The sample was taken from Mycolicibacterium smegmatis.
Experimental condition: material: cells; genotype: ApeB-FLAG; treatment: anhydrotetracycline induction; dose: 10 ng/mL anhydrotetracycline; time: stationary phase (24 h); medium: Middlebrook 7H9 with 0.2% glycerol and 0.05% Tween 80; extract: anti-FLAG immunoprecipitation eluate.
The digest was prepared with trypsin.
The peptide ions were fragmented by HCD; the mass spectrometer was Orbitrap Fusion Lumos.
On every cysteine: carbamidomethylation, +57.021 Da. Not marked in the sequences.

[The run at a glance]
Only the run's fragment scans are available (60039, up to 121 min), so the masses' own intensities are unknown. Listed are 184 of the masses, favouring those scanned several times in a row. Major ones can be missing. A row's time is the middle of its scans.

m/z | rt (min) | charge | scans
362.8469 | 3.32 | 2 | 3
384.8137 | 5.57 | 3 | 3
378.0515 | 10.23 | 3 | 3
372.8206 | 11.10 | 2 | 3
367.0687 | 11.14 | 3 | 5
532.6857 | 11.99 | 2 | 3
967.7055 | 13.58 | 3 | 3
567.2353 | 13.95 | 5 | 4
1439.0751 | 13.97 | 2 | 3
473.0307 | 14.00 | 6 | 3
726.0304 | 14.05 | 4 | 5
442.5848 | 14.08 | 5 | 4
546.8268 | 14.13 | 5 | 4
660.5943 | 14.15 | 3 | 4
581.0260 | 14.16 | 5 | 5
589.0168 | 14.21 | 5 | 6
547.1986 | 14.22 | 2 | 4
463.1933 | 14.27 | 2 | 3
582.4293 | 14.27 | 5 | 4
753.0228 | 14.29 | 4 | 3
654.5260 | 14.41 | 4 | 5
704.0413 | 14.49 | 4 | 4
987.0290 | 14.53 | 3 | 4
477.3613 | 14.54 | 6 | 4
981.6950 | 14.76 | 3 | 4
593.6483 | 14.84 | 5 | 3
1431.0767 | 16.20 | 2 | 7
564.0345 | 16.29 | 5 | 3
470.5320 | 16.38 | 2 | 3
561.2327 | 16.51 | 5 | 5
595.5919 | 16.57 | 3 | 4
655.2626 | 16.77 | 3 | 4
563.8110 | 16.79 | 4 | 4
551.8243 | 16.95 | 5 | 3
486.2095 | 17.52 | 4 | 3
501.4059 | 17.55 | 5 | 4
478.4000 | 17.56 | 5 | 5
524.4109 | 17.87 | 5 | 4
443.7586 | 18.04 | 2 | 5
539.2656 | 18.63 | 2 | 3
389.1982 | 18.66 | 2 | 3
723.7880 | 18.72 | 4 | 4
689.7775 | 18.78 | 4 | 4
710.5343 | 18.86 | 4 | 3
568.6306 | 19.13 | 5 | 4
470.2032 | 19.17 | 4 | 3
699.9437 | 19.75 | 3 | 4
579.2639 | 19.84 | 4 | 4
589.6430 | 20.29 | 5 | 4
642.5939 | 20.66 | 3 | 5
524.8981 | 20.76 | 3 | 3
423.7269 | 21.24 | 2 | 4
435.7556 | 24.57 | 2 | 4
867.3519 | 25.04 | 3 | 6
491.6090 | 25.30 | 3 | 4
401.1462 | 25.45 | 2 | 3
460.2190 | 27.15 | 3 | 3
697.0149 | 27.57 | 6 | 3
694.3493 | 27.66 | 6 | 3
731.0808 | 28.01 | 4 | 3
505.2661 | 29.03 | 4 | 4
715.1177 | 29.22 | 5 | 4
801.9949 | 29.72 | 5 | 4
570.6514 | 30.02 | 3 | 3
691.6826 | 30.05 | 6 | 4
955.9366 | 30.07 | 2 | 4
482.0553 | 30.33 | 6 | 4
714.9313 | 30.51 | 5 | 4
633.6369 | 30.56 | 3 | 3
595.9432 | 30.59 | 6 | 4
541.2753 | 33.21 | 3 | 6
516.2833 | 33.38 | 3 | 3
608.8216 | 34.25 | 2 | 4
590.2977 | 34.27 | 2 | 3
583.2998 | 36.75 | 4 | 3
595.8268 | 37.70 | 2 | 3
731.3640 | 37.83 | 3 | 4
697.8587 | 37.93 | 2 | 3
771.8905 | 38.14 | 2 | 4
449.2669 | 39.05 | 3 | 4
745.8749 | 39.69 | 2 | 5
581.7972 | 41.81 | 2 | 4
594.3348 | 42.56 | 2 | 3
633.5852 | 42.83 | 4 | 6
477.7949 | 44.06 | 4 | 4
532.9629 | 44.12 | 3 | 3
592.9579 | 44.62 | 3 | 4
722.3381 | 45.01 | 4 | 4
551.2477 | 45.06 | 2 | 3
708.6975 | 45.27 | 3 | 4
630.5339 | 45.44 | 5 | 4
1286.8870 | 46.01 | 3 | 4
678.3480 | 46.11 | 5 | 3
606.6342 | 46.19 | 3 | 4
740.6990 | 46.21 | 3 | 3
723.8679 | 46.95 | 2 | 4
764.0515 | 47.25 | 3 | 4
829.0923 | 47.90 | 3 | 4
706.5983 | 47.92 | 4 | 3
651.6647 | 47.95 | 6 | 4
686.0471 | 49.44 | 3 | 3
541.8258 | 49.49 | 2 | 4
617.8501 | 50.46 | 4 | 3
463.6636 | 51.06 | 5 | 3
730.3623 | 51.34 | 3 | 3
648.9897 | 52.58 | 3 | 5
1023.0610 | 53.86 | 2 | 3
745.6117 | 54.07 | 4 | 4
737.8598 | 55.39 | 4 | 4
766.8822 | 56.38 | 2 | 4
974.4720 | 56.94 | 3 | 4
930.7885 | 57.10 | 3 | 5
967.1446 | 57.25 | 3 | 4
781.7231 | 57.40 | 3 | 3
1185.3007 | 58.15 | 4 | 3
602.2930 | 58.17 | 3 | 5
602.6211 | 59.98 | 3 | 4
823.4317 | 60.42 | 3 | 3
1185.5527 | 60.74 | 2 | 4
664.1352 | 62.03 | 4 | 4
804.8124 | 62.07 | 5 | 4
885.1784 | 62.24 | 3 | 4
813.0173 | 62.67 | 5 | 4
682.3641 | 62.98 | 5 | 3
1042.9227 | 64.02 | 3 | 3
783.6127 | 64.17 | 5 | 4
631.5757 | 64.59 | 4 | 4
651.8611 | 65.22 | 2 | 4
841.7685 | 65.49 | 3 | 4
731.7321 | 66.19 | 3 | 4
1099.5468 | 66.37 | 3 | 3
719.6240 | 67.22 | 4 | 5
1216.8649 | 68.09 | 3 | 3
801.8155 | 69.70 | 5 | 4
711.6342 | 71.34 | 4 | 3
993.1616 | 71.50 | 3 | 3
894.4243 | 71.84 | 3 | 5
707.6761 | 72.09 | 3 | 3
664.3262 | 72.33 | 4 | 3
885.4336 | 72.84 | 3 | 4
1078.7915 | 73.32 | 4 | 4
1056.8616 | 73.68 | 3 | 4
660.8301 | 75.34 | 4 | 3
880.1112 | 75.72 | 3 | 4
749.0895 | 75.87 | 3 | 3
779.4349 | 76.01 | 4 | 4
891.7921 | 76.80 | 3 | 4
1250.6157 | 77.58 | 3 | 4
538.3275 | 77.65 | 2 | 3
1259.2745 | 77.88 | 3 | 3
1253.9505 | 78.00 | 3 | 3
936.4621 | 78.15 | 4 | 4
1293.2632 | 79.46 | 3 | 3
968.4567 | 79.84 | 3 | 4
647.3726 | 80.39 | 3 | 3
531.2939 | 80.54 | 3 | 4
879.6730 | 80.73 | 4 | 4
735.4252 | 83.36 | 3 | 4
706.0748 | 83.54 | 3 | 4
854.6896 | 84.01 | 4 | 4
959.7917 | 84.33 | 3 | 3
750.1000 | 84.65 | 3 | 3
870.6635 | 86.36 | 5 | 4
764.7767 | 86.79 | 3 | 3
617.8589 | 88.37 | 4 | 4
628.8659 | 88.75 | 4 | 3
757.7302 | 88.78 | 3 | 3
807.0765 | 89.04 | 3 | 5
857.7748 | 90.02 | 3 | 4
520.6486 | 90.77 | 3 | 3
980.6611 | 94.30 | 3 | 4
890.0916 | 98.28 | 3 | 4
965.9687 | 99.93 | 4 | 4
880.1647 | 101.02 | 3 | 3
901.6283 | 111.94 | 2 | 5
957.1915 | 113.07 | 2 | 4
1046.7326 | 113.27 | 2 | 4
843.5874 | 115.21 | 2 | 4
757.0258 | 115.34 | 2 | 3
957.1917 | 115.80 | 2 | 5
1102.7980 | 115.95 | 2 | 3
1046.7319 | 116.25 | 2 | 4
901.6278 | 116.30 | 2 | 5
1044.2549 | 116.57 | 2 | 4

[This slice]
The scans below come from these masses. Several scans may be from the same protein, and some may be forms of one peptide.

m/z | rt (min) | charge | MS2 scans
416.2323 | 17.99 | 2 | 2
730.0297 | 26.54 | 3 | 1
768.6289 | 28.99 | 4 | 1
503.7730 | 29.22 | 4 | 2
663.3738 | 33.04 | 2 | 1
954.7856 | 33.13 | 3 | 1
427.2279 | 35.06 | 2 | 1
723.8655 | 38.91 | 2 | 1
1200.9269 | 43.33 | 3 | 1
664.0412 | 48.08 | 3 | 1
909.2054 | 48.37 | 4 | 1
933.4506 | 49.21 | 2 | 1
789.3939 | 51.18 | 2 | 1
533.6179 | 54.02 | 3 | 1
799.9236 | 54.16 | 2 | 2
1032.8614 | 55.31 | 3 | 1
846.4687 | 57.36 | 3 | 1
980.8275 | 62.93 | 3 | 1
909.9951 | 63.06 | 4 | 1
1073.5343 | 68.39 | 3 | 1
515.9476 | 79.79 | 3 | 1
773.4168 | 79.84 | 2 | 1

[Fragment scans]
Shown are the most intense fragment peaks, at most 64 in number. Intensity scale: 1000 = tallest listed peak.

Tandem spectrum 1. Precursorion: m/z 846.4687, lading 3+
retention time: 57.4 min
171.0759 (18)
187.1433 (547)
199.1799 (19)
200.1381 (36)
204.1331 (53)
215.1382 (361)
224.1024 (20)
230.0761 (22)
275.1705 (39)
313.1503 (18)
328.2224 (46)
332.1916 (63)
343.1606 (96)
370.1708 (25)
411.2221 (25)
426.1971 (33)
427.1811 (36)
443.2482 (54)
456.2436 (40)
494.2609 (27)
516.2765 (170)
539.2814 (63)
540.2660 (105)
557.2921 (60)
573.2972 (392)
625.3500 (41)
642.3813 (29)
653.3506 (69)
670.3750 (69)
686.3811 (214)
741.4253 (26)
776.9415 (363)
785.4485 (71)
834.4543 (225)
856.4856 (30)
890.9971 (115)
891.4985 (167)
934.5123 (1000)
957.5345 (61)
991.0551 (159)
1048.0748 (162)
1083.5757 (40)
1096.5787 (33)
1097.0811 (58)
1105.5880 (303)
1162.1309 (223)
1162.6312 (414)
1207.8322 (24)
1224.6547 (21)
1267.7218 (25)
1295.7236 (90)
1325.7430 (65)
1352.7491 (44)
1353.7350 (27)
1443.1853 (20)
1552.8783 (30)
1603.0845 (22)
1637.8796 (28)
Interpretation: TLLDNISIDARPGTLTAVIGPSGAGK, 99%
Source protein: Conserved transmembrane ATP-binding protein ABC transporter (MSMEI_1603, I7G4H0)
Fragment ions:
187.1433,a2
204.1331,y2
215.1382,b2
230.0761,internal DN
275.1705,y3
313.1503,internal PSGA
328.2224,b3
332.1916,y4
343.1606,internal LDN
370.1708,internal PSGAG
443.2482,b4
456.2436,internal LLDN
516.2765,y6
539.2814,b5-H2O
540.2660,b5-NH3
557.2921,b5
573.2972,y7
642.3813,a6
653.3506,b6-NH3
670.3750,b6
686.3811,y8
741.4253,y16(2+)
776.9415,y17(2+)
785.4485,y9
834.4543,y18(2+)
856.4856,y10
890.9971,y19(2+)
891.4985,y19(2+) isotope
934.5123,y20(2+)
957.5345,y11
991.0551,y21(2+)
1048.0748,y22(2+)
1096.5787,y23-H2O(2+)
1097.0811,y23-NH3(2+)
1105.5880,y23(2+)
1162.1309,y24(2+)
1162.6312,y24(2+) isotope
1325.7430,y15
1552.8783,y17

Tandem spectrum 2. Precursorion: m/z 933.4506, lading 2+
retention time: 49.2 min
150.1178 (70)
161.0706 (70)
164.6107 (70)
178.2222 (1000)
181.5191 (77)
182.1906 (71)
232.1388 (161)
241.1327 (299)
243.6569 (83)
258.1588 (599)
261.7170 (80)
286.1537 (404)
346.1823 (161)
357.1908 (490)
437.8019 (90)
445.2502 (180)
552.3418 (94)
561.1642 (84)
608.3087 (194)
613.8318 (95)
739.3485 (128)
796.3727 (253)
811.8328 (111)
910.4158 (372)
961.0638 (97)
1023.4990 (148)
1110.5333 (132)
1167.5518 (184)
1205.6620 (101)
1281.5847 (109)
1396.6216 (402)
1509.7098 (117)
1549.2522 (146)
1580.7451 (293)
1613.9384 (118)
Interpretation: WVAIDNGSLNGMYVNGR, 99%
Source protein: Conserved transmembrane ATP-binding protein ABC transporter (MSMEI_1603, I7G4H0)
Fragment ions:
232.1388,y2
258.1588,a2
286.1537,b2
346.1823,y3
357.1908,b3
445.2502,y4
608.3087,y5
739.3485,y6
796.3727,y7
910.4158,y8
1023.4990,y9
1110.5333,y10
1167.5518,y11
1281.5847,y12
1396.6216,y13
1509.7098,y14
1580.7451,y15

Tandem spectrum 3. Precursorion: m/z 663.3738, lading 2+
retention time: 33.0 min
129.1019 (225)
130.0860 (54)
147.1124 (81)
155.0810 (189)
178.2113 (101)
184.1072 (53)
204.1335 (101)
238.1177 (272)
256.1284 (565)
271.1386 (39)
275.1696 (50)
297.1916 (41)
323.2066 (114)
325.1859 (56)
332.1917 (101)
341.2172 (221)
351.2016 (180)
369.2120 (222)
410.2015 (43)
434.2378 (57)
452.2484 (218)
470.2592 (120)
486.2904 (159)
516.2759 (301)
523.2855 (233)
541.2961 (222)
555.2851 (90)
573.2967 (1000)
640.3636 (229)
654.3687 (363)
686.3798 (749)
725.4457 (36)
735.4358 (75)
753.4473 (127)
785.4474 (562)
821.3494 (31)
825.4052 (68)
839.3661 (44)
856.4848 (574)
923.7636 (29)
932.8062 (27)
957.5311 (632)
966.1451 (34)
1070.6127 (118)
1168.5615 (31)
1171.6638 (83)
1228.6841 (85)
Against scan 1, the neutral mass is about 1211.65 Da lighter. Shared peaks include scan 1's y3, y4, y6, y7, y8, y9, y10 and y11.
Interpretation: PGTLTAVIGPSGAGK, 99%
Source protein: Conserved transmembrane ATP-binding protein ABC transporter (MSMEI_1603, I7G4H0)
Fragment ions:
129.1019,y1-H2O
130.0860,y1-NH3
147.1124,y1
155.0810,b2
204.1335,y2
238.1177,b3-H2O
256.1284,b3
275.1696,y3
332.1917,y4
341.2172,a4
351.2016,b4-H2O
369.2120,b4
452.2484,b5-H2O
470.2592,b5
516.2759,y6
523.2855,b6-H2O
541.2961,b6
555.2851,y7-H2O
573.2967,y7
640.3636,b7
654.3687,precursor-H2O(2+)
686.3798,y8
735.4358,b8-H2O
753.4473,b8
785.4474,y9
856.4848,y10
957.5311,y11
1070.6127,y12
1171.6638,y13
1228.6841,y14

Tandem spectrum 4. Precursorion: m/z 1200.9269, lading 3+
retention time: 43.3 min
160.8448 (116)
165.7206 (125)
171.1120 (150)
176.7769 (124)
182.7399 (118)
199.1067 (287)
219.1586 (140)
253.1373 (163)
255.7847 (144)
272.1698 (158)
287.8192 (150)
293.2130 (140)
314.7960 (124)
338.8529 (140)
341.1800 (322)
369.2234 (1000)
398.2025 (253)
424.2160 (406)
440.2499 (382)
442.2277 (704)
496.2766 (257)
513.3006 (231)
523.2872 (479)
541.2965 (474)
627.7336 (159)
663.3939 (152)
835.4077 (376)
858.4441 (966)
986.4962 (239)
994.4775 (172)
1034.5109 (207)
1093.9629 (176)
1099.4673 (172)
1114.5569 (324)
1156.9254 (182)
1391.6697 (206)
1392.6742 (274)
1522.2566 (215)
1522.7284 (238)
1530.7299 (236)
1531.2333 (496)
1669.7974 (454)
Interpretation: TPTAAVPVAGHTGTSWPTQAPTGGGWQQPYTQPPR, 90%
Source protein: Conserved transmembrane ATP-binding protein ABC transporter (MSMEI_1603, I7G4H0)
Fragment ions:
171.1120,a2
199.1067,b2
272.1698,y2
341.1800,internal PTAA
369.2234,y3
398.2025,internal PTQA
424.2160,b5-H2O
440.2499,internal PTAAV
442.2277,b5
513.3006,a6
523.2872,b6-H2O
541.2965,b6
835.4077,y15(2+)
858.4441,y7
986.4962,y8
1114.5569,y9
1530.7299,y29(2+)
1531.2333,y29(2+) isotope
1669.7974,y15

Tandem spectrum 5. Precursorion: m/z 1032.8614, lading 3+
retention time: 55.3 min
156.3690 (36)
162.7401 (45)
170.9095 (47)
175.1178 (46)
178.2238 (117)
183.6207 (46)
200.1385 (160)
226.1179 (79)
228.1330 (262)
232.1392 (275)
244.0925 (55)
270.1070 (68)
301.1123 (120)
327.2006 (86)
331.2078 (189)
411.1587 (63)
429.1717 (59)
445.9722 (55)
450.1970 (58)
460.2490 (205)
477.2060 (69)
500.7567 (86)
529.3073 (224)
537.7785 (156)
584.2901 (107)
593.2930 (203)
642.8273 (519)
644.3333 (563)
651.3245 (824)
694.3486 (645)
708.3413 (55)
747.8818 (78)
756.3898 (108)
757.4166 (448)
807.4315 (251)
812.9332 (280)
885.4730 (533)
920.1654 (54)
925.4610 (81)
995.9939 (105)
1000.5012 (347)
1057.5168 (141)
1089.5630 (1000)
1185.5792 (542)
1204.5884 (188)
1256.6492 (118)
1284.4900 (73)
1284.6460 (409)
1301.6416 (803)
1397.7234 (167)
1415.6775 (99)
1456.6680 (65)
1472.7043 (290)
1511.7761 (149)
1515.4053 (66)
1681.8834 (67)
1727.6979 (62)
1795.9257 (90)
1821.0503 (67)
Interpretation: RVSSVDLQDGQVLNIGNPDGPQLSFEVGR, 99%
Source protein: Conserved transmembrane ATP-binding protein ABC transporter (MSMEI_1603, I7G4H0)
Fragment ions:
175.1178,y1
200.1385,internal QV-CO
226.1179,internal PQ
228.1330,internal QV
232.1392,y2
244.0925,internal QD
270.1070,internal PDG
301.1123,internal QDG
327.2006,internal VLN
331.2078,y3
429.1717,internal QDGQ
460.2490,y4
500.7567,b9(2+)
529.3073,b5
584.2901,b11-H2O(2+)
593.2930,b11(2+)
642.8273,b12(2+)
644.3333,b6
651.3245,y12(2+)
694.3486,y6
708.3413,y13(2+)
747.8818,b14-NH3(2+)
756.3898,b14(2+)
757.4166,b7
807.4315,y7
812.9332,b15(2+)
885.4730,b8
995.9939,b19-NH3(2+)
1000.5012,b9
1057.5168,b10
1089.5630,y10
1185.5792,b11
1204.5884,y11
1256.6492,a12
1284.6460,b12
1301.6416,y12
1397.7234,b13
1415.6775,y13
1472.7043,y14
1511.7761,b14
1681.8834,b16
1795.9257,b17

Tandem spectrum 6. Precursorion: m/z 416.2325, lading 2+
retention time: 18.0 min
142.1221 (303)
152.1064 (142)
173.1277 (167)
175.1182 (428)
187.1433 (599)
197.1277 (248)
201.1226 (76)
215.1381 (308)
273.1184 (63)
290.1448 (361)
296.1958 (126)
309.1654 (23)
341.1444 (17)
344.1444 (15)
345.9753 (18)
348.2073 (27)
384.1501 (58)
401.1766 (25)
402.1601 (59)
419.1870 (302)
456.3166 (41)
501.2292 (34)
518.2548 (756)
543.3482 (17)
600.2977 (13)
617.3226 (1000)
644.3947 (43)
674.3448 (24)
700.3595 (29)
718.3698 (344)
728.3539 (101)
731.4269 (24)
Interpretation: LTVVEDR, 99%
Source protein: Polyketide cyclase / dehydrase and lipid transport (MSMEI_4152, I7GD54)
Fragment ions:
173.1277,internal TV-CO
175.1182,y1
187.1433,a2
197.1277,b2-H2O
201.1226,internal TV
215.1381,b2
273.1184,y2-NH3
290.1448,y2
296.1958,b3-H2O
309.1654,y5(2+)
344.1444,internal VED
401.1766,y3-H2O
402.1601,y3-NH3
419.1870,y3
501.2292,y4-NH3
518.2548,y4
600.2977,y5-NH3
617.3226,y5
700.3595,y6-H2O
718.3698,y6

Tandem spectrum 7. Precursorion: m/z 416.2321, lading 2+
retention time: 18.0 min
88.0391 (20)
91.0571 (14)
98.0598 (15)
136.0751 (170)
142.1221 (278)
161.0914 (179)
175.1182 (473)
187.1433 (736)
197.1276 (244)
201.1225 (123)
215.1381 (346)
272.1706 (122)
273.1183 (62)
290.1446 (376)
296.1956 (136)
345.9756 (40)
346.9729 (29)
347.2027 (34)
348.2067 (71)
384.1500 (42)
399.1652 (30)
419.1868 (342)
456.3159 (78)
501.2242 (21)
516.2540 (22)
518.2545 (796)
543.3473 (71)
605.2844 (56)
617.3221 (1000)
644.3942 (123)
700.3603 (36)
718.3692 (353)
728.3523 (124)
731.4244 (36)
The same precursor as scan 6 and at about the same time. Shared peaks include that scan's b2, y1, y2, y3, y4, y5 and y6.
Interpretation: LTVVEDR, 99%
Source protein: Polyketide cyclase / dehydrase and lipid transport (MSMEI_4152, I7GD54)
Fragment ions:
88.0391,immonium D
175.1182,y1
187.1433,a2
197.1276,b2-H2O
201.1225,internal TV
215.1381,b2
273.1183,y2-NH3
290.1446,y2
296.1956,b3-H2O
419.1868,y3
501.2242,y4-NH3
518.2545,y4
617.3221,y5
700.3603,y6-H2O
718.3692,y6

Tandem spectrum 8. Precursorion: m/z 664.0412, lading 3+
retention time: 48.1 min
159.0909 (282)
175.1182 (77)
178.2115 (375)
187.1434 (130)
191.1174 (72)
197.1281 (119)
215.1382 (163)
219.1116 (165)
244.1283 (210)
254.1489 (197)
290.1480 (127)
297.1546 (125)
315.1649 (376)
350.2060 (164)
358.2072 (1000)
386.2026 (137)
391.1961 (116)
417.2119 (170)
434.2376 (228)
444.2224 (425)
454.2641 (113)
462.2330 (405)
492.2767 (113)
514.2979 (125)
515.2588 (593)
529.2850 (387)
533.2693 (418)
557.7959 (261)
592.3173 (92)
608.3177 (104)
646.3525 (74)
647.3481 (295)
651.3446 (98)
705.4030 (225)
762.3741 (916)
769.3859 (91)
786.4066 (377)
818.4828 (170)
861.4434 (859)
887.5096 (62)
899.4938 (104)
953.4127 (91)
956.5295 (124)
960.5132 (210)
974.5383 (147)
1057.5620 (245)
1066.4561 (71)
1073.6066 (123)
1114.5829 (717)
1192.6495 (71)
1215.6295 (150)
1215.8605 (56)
Interpretation: AGGGHLVLISSVLGNTGVPGGK, 90%
Source protein: Short-chain dehydrogenase/reductase SDR (MSMEI_5391, I7G801)
Fragment ions:
244.1283,y3-NH3
254.1489,internal GVP
358.2072,y4
386.2026,internal LGNT
514.2979,y6
592.3173,b7
705.4030,b8
769.3859,y9-NH3
786.4066,y9
818.4828,b9
887.5096,b10-H2O
899.4938,y10
974.5383,b11-H2O
1073.6066,b12-H2O
Looks chimeric with: ITGPVVDVEFPR (2+), giving y1 175.1182, b2 215.1382, y5 647.3481, y6 762.3741, y7 861.4434, y8 960.5132, y9 1057.5620, y10 1114.5829, y11 1215.6295

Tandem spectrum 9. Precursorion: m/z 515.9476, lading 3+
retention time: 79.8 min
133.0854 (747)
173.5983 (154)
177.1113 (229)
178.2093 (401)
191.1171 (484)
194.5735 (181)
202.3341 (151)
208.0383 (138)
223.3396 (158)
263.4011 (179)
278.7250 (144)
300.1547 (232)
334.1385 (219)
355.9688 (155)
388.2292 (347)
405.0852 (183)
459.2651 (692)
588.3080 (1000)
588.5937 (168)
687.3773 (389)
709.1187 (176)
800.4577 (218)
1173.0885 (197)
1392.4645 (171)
Interpretation: AFDALVEIVEAAAAR, 90%
Source protein: Esterase/lipase lipF (lipU, I7GDU0)
Fragment ions:
191.1171,a2
300.1547,internal DAL
334.1385,b3
388.2292,y4
459.2651,y5
588.3080,y6
687.3773,y7
800.4577,y8

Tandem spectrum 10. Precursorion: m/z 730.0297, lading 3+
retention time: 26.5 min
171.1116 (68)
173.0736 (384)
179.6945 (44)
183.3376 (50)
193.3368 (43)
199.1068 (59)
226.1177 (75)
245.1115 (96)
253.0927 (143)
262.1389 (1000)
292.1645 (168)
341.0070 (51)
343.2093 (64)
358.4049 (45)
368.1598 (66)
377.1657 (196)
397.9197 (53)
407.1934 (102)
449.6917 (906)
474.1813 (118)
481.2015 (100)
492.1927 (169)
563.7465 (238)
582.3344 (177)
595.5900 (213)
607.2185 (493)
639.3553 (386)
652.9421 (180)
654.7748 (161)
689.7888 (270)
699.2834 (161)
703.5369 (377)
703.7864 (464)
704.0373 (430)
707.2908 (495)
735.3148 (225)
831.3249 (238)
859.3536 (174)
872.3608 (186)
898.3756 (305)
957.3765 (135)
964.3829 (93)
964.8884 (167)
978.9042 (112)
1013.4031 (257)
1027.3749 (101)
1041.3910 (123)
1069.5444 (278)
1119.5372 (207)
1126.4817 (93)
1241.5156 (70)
Interpretation: TPPPAPANSSQAPTTMGPAAAPR, 60%
Source protein: Conserved transmembrane ATP-binding protein ABC transporter (MSMEI_1603, I7G4H0), if the peptide is right
Fragment ions:
171.1116,a2
199.1068,b2
343.2093,y3
582.3344,y6
639.3553,y7
1069.5444,y11
1119.5372,b12

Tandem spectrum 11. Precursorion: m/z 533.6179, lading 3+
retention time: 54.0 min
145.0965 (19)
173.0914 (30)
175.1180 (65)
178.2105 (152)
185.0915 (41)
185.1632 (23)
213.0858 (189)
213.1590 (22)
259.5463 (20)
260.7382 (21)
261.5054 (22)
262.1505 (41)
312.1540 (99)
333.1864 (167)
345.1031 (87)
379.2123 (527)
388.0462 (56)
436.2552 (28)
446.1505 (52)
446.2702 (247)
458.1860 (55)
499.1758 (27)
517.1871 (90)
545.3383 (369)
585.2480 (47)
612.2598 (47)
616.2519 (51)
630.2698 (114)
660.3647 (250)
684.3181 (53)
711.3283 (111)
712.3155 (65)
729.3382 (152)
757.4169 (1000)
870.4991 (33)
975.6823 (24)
Interpretation: ATDNDIVIPDVLASR, 99%
Source protein: Conserved transmembrane ATP-binding protein ABC transporter (MSMEI_1603, I7G4H0)
Fragment ions:
145.0965,a2
173.0914,b2
175.1180,y1
185.0915,internal PD-CO
185.1632,internal IV-CO
213.0858,internal PD
213.1590,internal IV
262.1505,y2
312.1540,internal PDV
333.1864,y3
345.1031,internal DND
379.2123,y7(2+)
446.1505,internal TDND
446.2702,y4
458.1860,internal DNDI
499.1758,b5-H2O
517.1871,b5
545.3383,y5
612.2598,b6-H2O
630.2698,b6
660.3647,y6
711.3283,b7-H2O
712.3155,b7-NH3
729.3382,b7
757.4169,y7
870.4991,y8

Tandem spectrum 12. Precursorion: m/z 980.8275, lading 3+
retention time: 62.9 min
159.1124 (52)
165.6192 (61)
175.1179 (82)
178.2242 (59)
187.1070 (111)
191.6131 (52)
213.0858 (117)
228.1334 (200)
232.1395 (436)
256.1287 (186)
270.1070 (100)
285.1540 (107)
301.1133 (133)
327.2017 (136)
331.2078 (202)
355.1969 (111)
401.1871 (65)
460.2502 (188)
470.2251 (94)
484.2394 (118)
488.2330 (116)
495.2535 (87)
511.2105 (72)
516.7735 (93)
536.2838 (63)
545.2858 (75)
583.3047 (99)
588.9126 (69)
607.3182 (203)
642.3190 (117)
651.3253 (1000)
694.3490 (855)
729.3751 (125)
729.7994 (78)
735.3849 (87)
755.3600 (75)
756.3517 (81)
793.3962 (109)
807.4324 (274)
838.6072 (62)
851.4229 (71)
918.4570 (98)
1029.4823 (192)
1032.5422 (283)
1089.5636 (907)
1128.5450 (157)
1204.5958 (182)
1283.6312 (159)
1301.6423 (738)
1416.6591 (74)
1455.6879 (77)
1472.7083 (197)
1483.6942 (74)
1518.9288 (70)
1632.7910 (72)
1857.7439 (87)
Relative to scan 5, this peptide measures about 156.10 Da lighter. Recurring here: scan 5's y4, y6, y7, y10, y11, y12, y12(2+) and y14. Shifted by that mass: that scan's b6 to 488.2330 (b5 here), b8 to 729.3751 (b7 here), b11 to 1029.4823 (b10 here), b12 to 1128.5450 (b11 here).
Interpretation: VSSVDLQDGQVLNIGNPDGPQLSFEVGR, 99%
Source protein: Conserved transmembrane ATP-binding protein ABC transporter (MSMEI_1603, I7G4H0)
Fragment ions:
159.1124,a2
175.1179,y1
187.1070,b2
213.0858,internal PD
228.1334,internal QV
232.1395,y2
256.1287,b3-H2O
270.1070,internal PDG
285.1540,internal GQV
301.1133,internal QDG
327.2017,internal VLN
331.2078,y3
355.1969,b4-H2O
460.2502,y4
470.2251,b5-H2O
488.2330,b5
516.7735,y9(2+)
536.2838,y10-H2O(2+)
545.2858,y10(2+)
583.3047,b6-H2O
607.3182,y5
642.3190,y12-H2O(2+)
651.3253,y12(2+)
694.3490,y6
729.3751,b7
793.3962,y15(2+)
807.4324,y7
918.4570,y8-NH3
1029.4823,b10
1032.5422,y9
1089.5636,y10
1128.5450,b11
1204.5958,y11
1283.6312,y12-H2O
1301.6423,y12
1455.6879,y14-NH3
1472.7083,y14

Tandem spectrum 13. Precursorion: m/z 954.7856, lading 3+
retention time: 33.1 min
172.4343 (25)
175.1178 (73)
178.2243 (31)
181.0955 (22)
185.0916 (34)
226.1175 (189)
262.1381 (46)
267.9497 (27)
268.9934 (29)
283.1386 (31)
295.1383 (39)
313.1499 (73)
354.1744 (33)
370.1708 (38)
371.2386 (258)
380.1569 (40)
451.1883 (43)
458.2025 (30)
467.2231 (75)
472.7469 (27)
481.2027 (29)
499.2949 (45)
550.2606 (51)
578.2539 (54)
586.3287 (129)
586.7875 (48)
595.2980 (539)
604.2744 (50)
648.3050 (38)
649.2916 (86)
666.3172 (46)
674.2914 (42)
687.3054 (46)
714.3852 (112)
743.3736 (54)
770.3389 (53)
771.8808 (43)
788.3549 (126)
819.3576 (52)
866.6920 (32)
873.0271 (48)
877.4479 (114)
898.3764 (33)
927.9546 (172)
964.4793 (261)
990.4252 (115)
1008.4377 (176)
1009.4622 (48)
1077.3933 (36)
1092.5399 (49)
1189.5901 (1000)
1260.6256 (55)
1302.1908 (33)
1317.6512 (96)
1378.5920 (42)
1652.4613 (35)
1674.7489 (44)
Interpretation: GYPSGPQTGYPTNGPAGAPQSYQSQPVR, 99%
Source protein: Conserved transmembrane ATP-binding protein ABC transporter (MSMEI_1603, I7G4H0)
Fragment ions:
175.1178,y1
185.0916,internal PS
226.1175,internal PQ
283.1386,internal GPQ
295.1383,internal PTN-H2O
313.1499,internal PTN
354.1744,internal GAPQ
370.1708,internal SGPQ
371.2386,y3
467.2231,internal PSGPQ
499.2949,y4
586.3287,y5
586.7875,y10-NH3(2+)
595.2980,y10(2+)
687.3054,b7
714.3852,y6
743.3736,y14(2+)
770.3389,b8-H2O
771.8808,y15(2+)
788.3549,b8
877.4479,y7
927.9546,y18(2+)
964.4793,y8
990.4252,b10-H2O
1008.4377,b10
1092.5399,y9
1189.5901,y10
1260.6256,y11
1317.6512,y12

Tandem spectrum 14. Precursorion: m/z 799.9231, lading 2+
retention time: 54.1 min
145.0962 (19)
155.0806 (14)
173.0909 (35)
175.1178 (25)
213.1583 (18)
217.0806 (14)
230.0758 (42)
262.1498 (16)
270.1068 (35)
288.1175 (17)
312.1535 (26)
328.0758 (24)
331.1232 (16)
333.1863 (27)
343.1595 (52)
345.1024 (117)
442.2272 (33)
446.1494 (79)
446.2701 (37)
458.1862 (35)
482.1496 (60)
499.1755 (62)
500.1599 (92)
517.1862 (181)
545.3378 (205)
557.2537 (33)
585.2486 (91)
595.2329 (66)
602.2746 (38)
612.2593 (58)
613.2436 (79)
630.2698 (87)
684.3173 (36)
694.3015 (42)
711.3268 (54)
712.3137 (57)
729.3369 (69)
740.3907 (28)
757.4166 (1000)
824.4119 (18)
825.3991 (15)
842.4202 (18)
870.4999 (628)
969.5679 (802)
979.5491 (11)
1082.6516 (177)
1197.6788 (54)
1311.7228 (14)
The same neutral mass as scan 11, at another charge and at about the same time. Shared peaks include that scan's b7, y1, y2, y3, y4, y5, y7 and y8.
Interpretation: ATDNDIVIPDVLASR, 99%
Source protein: Conserved transmembrane ATP-binding protein ABC transporter (MSMEI_1603, I7G4H0)
Fragment ions:
145.0962,a2
155.0806,b2-H2O
173.0909,b2
175.1178,y1
213.1583,internal IV
217.0806,internal TD
230.0758,internal DN
262.1498,y2
270.1068,b3-H2O
288.1175,b3
312.1535,internal PDV
331.1232,internal TDN
333.1863,y3
343.1595,internal NDI
345.1024,internal DND
442.2272,internal NDIV
446.1494,internal TDND
446.2701,y4
458.1862,internal DNDI
499.1755,b5-H2O
500.1599,b5-NH3
517.1862,b5
545.3378,y5
602.2746,a6
612.2593,b6-H2O
613.2436,b6-NH3
630.2698,b6
711.3268,b7-H2O
712.3137,b7-NH3
729.3369,b7
740.3907,y7-NH3
757.4166,y7
824.4119,b8-H2O
825.3991,b8-NH3
842.4202,b8
870.4999,y8
969.5679,y9
1082.6516,y10
1197.6788,y11
1311.7228,y12

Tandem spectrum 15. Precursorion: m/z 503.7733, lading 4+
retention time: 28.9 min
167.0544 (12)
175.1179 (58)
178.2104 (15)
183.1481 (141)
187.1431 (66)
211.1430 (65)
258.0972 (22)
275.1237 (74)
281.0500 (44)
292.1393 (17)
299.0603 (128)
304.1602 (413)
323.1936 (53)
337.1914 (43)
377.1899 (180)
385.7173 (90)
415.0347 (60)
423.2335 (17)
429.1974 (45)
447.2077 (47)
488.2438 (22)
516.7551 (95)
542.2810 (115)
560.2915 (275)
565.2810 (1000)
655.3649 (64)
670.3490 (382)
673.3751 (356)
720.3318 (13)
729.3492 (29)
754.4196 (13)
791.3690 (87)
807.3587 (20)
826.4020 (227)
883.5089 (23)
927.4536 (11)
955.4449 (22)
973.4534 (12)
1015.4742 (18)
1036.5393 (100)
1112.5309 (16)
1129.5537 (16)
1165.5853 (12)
Interpretation: HHATLIPLPGGTEIRDER, 99%
Source protein: Conserved transmembrane ATP-binding protein ABC transporter (MSMEI_1603, I7G4H0)
Fragment ions:
175.1179,y1
183.1481,internal IP-CO
211.1430,internal IP
275.1237,b2
304.1602,y2
337.1914,b6(2+)
377.1899,y10(3+)
385.7173,b7(2+)
423.2335,internal HATL
429.1974,b4-H2O
447.2077,b4
488.2438,y8(2+)
516.7551,y9(2+)
542.2810,b5-H2O
560.2915,b5
565.2810,y10(2+)
655.3649,b6-H2O
670.3490,y12(2+)
673.3751,b6
883.5089,b8
1015.4742,y9-NH3
1112.5309,y10-NH3
1129.5537,y10

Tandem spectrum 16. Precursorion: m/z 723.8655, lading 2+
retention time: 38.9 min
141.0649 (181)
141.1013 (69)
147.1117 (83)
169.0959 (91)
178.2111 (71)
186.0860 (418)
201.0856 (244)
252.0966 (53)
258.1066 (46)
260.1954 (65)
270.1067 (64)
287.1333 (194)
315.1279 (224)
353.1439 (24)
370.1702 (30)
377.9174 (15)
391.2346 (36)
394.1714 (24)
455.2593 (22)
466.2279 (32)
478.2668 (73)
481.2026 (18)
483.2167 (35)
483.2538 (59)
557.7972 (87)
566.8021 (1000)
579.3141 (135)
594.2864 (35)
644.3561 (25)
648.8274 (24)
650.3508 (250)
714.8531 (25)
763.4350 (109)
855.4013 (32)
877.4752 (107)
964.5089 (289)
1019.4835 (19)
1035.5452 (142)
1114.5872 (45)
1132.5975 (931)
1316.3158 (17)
Interpretation: GGAEPASNLATSMLK, 99%
Source protein: Conserved transmembrane ATP-binding protein ABC transporter (MSMEI_1603, I7G4H0)
Fragment ions:
141.1013,internal PA-CO
147.1117,y1
169.0959,internal PA
186.0860,b3
201.0856,internal AE
258.1066,internal GAE
260.1954,y2
287.1333,a4
315.1279,b4
370.1702,internal PASN
391.2346,y3
394.1714,b5-H2O
478.2668,y4
483.2167,b6
483.2538,internal PASNL
557.7972,y11-H2O(2+)
566.8021,y11(2+)
579.3141,y5
650.3508,y6
714.8531,precursor-H2O(2+)
763.4350,y7
877.4752,y8
964.5089,y9
1035.5452,y10
1114.5872,y11-H2O
1132.5975,y11

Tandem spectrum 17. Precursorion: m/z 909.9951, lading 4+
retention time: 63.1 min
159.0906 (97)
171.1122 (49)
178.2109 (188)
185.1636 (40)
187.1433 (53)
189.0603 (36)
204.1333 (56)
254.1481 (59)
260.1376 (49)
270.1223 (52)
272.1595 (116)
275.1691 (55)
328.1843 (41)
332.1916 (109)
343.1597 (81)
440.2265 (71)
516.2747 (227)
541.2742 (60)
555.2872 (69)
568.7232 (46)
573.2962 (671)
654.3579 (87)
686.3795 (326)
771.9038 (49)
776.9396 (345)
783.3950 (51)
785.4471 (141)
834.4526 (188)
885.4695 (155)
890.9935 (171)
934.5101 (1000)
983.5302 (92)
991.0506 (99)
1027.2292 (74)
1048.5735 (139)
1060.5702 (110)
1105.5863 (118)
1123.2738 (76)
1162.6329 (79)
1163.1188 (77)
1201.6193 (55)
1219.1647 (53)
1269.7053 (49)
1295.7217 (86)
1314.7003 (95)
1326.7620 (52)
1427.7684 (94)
Against scan 1, the neutral mass is about 1099.57 Da heavier. The peaks in common include scan 1's y8, y9, y17(2+), y18(2+), y19(2+), y20(2+), y21(2+) and y23(2+). Moved by the same mass: that scan's b2 to 1314.7003 (b12 here), b3 to 1427.7684 (b13 here).
Interpretation: GLTWTIEGNKTLLDNISIDARPGTLTAVIGPSGAGK, 99%
Source protein: Conserved transmembrane ATP-binding protein ABC transporter (MSMEI_1603, I7G4H0)
Fragment ions:
159.0906,immonium W
171.1122,b2
204.1333,y2
254.1481,b3-H2O
272.1595,b3
275.1691,y3
332.1916,y4
343.1597,internal LDN
440.2265,b4-H2O
516.2747,y6
541.2742,b5-H2O
555.2872,y7-H2O
573.2962,y7
654.3579,b6-H2O
686.3795,y8
771.9038,b14(2+)
776.9396,y17(2+)
783.3950,b7-H2O
785.4471,y9
834.4526,y18(2+)
885.4695,b16(2+)
890.9935,y19(2+)
934.5101,y20(2+)
991.0506,y21(2+)
1060.5702,y32(3+)
1105.5863,y23(2+)
1201.6193,b11
1314.7003,b12
1427.7684,b13

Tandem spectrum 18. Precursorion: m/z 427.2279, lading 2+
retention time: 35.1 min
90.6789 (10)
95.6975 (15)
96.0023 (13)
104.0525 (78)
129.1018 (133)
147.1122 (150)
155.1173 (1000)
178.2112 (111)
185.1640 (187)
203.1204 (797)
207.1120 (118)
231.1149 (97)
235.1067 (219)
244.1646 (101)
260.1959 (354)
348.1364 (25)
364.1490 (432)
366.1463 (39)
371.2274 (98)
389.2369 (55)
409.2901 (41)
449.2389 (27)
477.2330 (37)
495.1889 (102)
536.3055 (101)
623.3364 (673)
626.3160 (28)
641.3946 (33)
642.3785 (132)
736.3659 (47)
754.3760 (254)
Interpretation: VMSFEIK, 99%
Source protein: Polyketide cyclase / dehydrase and lipid transport (MSMEI_4152, I7GD54)
Fragment ions:
104.0525,immonium M
129.1018,y1-H2O
147.1122,y1
203.1204,a2
207.1120,internal SF-CO
231.1149,b2
235.1067,internal SF
260.1959,y2
348.1364,internal MSF-H2O
364.1490,internal SFE
366.1463,internal MSF
371.2274,y3-H2O
389.2369,y3
477.2330,internal SFEI
495.1889,internal MSFE
536.3055,y4
623.3364,y5
736.3659,y6-H2O
754.3760,y6

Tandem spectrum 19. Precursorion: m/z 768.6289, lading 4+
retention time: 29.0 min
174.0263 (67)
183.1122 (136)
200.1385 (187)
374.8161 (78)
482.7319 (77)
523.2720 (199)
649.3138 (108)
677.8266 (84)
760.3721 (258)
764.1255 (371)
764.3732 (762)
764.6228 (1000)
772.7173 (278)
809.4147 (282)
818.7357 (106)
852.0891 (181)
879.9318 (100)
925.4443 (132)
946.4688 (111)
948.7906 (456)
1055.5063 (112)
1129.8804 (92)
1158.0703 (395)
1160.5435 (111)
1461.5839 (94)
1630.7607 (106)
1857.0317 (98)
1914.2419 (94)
Interpretation: QVAGYTHPTSGTIKFEGHDVHAEYASLR, 90%
Source protein: Conserved transmembrane ATP-binding protein ABC transporter (MSMEI_1603, I7G4H0)
Fragment ions:
200.1385,a2
523.2720,y9(2+)
649.3138,y11(2+)
677.8266,y12(2+)
764.1255,precursor-H2O(4+)
764.3732,precursor-NH3(4+)
764.6228,precursor-NH3(4+) isotope
809.4147,y7
879.9318,y15(2+)
946.4688,y8
948.7906,y26(3+)
1158.0703,y21(2+)
1630.7607,y14

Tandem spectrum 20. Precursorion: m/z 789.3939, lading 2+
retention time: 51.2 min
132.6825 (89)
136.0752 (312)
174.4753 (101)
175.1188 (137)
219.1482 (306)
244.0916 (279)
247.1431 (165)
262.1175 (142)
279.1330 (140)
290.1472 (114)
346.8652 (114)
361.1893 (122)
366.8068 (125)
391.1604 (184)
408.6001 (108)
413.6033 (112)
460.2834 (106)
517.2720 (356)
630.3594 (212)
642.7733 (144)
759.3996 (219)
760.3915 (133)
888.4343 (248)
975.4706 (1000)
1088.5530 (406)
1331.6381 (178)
Interpretation: VFNELSEELGGIDR, 99%
Source protein: Short-chain dehydrogenase/reductase SDR (MSMEI_5391, I7G801)
Fragment ions:
175.1188,y1
219.1482,a2
244.0916,internal NE
247.1431,b2
262.1175,internal FN
290.1472,y2
361.1893,b3
391.1604,internal FNE
517.2720,y5
630.3594,y6
759.3996,y7
888.4343,y8
975.4706,y9
1088.5530,y10
1331.6381,y12

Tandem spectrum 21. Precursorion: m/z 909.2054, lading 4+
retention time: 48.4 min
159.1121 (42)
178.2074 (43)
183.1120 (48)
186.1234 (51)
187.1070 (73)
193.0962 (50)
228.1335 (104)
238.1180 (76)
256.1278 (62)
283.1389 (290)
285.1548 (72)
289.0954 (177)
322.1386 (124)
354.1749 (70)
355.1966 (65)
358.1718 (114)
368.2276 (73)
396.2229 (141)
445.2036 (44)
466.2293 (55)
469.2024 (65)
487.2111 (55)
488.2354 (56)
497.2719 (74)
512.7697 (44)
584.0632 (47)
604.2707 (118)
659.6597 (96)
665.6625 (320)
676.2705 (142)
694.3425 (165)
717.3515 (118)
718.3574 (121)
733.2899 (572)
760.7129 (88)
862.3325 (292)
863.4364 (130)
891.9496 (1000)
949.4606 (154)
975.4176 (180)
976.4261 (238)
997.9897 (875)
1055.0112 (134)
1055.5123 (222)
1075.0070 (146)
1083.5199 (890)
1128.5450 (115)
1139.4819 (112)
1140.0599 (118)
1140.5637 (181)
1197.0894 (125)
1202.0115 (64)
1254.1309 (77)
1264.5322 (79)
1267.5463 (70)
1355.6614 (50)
Relative to scan 12, this peptide measures about 693.33 Da heavier. The peaks in common include scan 12's b2, b5 and b11. Moved by the same mass, divided by the ion's charge: that scan's y9(2+) to 863.4364 (y16(2+) here), y10(2+) to 891.9496 (y17(2+) here), y12(2+) to 997.9897 (y19(2+) here), y15(2+) to 1140.0599 (y22(2+) here).
Interpretation: VSSVDLQDGQVLNIGNPDGPQLSFEVGRHQGSAGR, 90%
Source protein: Conserved transmembrane ATP-binding protein ABC transporter (MSMEI_1603, I7G4H0)
Fragment ions:
159.1121,a2
187.1070,b2
228.1335,internal QV
238.1180,y7(3+)
256.1278,b3-H2O
283.1389,internal GPQ
285.1548,internal GQV
355.1966,b4-H2O
396.2229,internal GPQL
488.2354,b5
512.7697,y10(2+)
665.6625,y19(3+)
694.3425,y13(2+)
863.4364,y16(2+)
891.9496,y17(2+)
949.4606,y18(2+)
997.9897,y19(2+)
1055.0112,y20(2+)
1055.5123,y20(2+) isotope
1075.0070,y21-NH3(2+)
1083.5199,y21(2+)
1128.5450,b11
1140.0599,y22(2+)
1140.5637,y22(2+) isotope
1197.0894,y23(2+)
1355.6614,b13

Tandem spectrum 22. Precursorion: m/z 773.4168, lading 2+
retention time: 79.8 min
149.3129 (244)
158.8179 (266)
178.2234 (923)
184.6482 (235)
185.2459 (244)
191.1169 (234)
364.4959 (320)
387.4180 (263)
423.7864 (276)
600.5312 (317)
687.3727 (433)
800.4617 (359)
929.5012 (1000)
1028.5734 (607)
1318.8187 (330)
Interpretation: AFDALVEIVEAAAAR, 90%
Source protein: Esterase/lipase lipF (lipU, I7GDU0)
Fragment ions:
191.1169,a2
687.3727,y7
800.4617,y8
929.5012,y9
1028.5734,y10

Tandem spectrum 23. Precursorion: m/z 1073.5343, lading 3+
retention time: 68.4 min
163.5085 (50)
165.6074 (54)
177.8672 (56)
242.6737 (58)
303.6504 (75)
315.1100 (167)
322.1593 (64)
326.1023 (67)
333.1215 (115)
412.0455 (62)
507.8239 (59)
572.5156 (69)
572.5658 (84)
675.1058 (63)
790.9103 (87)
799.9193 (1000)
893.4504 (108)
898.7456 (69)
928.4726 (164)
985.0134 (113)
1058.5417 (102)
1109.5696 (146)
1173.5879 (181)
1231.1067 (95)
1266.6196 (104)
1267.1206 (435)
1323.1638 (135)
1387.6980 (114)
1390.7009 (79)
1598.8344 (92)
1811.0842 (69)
Interpretation: MNSIQIADETFIAADPAAVGAAVADTASWRR, 90%
Source protein: Polyketide cyclase / dehydrase and lipid transport (MSMEI_4152, I7GD54)
Fragment ions:
315.1100,b3-H2O
333.1215,b3
790.9103,y16-H2O(2+)
799.9193,y16(2+)
928.4726,y19(2+)
985.0134,y20(2+)
1058.5417,y21(2+)
1173.5879,y23(2+)
1231.1067,y24(2+)
1266.6196,y25(2+)
1323.1638,y26(2+)
1598.8344,y16

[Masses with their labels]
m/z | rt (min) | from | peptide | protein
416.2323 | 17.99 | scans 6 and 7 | LTVVEDR | Polyketide cyclase / dehydrase and lipid transport (I7GD54)
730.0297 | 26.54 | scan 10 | TPPPAPANSSQAPTTMGPAAAPR (uncertain) | Conserved transmembrane ATP-binding protein ABC transporter (I7G4H0), if the peptide is right
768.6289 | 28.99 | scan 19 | QVAGYTHPTSGTIKFEGHDVHAEYASLR | Conserved transmembrane ATP-binding protein ABC transporter (I7G4H0)
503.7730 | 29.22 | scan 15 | HHATLIPLPGGTEIRDER | Conserved transmembrane ATP-binding protein ABC transporter (I7G4H0)
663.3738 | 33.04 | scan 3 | PGTLTAVIGPSGAGK | Conserved transmembrane ATP-binding protein ABC transporter (I7G4H0)
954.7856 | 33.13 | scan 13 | GYPSGPQTGYPTNGPAGAPQSYQSQPVR | Conserved transmembrane ATP-binding protein ABC transporter (I7G4H0)
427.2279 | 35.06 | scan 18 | VMSFEIK | Polyketide cyclase / dehydrase and lipid transport (I7GD54)
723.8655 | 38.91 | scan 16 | GGAEPASNLATSMLK | Conserved transmembrane ATP-binding protein ABC transporter (I7G4H0)
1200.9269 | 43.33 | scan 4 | TPTAAVPVAGHTGTSWPTQAPTGGGWQQPYTQPPR | Conserved transmembrane ATP-binding protein ABC transporter (I7G4H0)
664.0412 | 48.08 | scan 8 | AGGGHLVLISSVLGNTGVPGGK | Short-chain dehydrogenase/reductase SDR (I7G801)
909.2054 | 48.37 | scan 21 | VSSVDLQDGQVLNIGNPDGPQLSFEVGRHQGSAGR | Conserved transmembrane ATP-binding protein ABC transporter (I7G4H0)
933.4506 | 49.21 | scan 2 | WVAIDNGSLNGMYVNGR | Conserved transmembrane ATP-binding protein ABC transporter (I7G4H0)
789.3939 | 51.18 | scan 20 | VFNELSEELGGIDR | Short-chain dehydrogenase/reductase SDR (I7G801)
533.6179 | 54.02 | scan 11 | ATDNDIVIPDVLASR | Conserved transmembrane ATP-binding protein ABC transporter (I7G4H0)
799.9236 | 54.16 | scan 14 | ATDNDIVIPDVLASR | Conserved transmembrane ATP-binding protein ABC transporter (I7G4H0)
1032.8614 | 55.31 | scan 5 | RVSSVDLQDGQVLNIGNPDGPQLSFEVGR | Conserved transmembrane ATP-binding protein ABC transporter (I7G4H0)
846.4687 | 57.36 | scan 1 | TLLDNISIDARPGTLTAVIGPSGAGK | Conserved transmembrane ATP-binding protein ABC transporter (I7G4H0)
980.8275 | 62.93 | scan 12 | VSSVDLQDGQVLNIGNPDGPQLSFEVGR | Conserved transmembrane ATP-binding protein ABC transporter (I7G4H0)
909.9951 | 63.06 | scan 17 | GLTWTIEGNKTLLDNISIDARPGTLTAVIGPSGAGK | Conserved transmembrane ATP-binding protein ABC transporter (I7G4H0)
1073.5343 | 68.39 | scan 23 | MNSIQIADETFIAADPAAVGAAVADTASWRR | Polyketide cyclase / dehydrase and lipid transport (I7GD54)
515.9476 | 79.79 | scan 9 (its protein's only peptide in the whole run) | AFDALVEIVEAAAAR | lipU (rests on one peptide)
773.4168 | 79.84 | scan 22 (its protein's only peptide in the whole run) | AFDALVEIVEAAAAR | lipU (rests on one peptide)

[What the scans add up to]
- Scans 1, 2, 3, 4, 5, 11, 12, 13, 14, 15, 16, 17, 19 and 21: 13 peptides of Conserved transmembrane ATP-binding protein ABC transporter (MSMEI_1603, I7G4H0). These scans cover residues 60-147, 183-210, 234-248, 268-300, 356-391 and 397-424 of its 902 residues. Scan 10 may belong here too.
- Scans 6, 7, 18 and 23: 3 peptides of Polyketide cyclase / dehydrase and lipid transport (MSMEI_4152, I7GD54). These scans cover residues 1-31, 38-44 and 108-114 of its 129 residues.
- Scans 8 and 20: 2 peptides of Short-chain dehydrogenase/reductase SDR (MSMEI_5391, I7G801). These scans cover residues 72-85 and 131-152 of its 249 residues.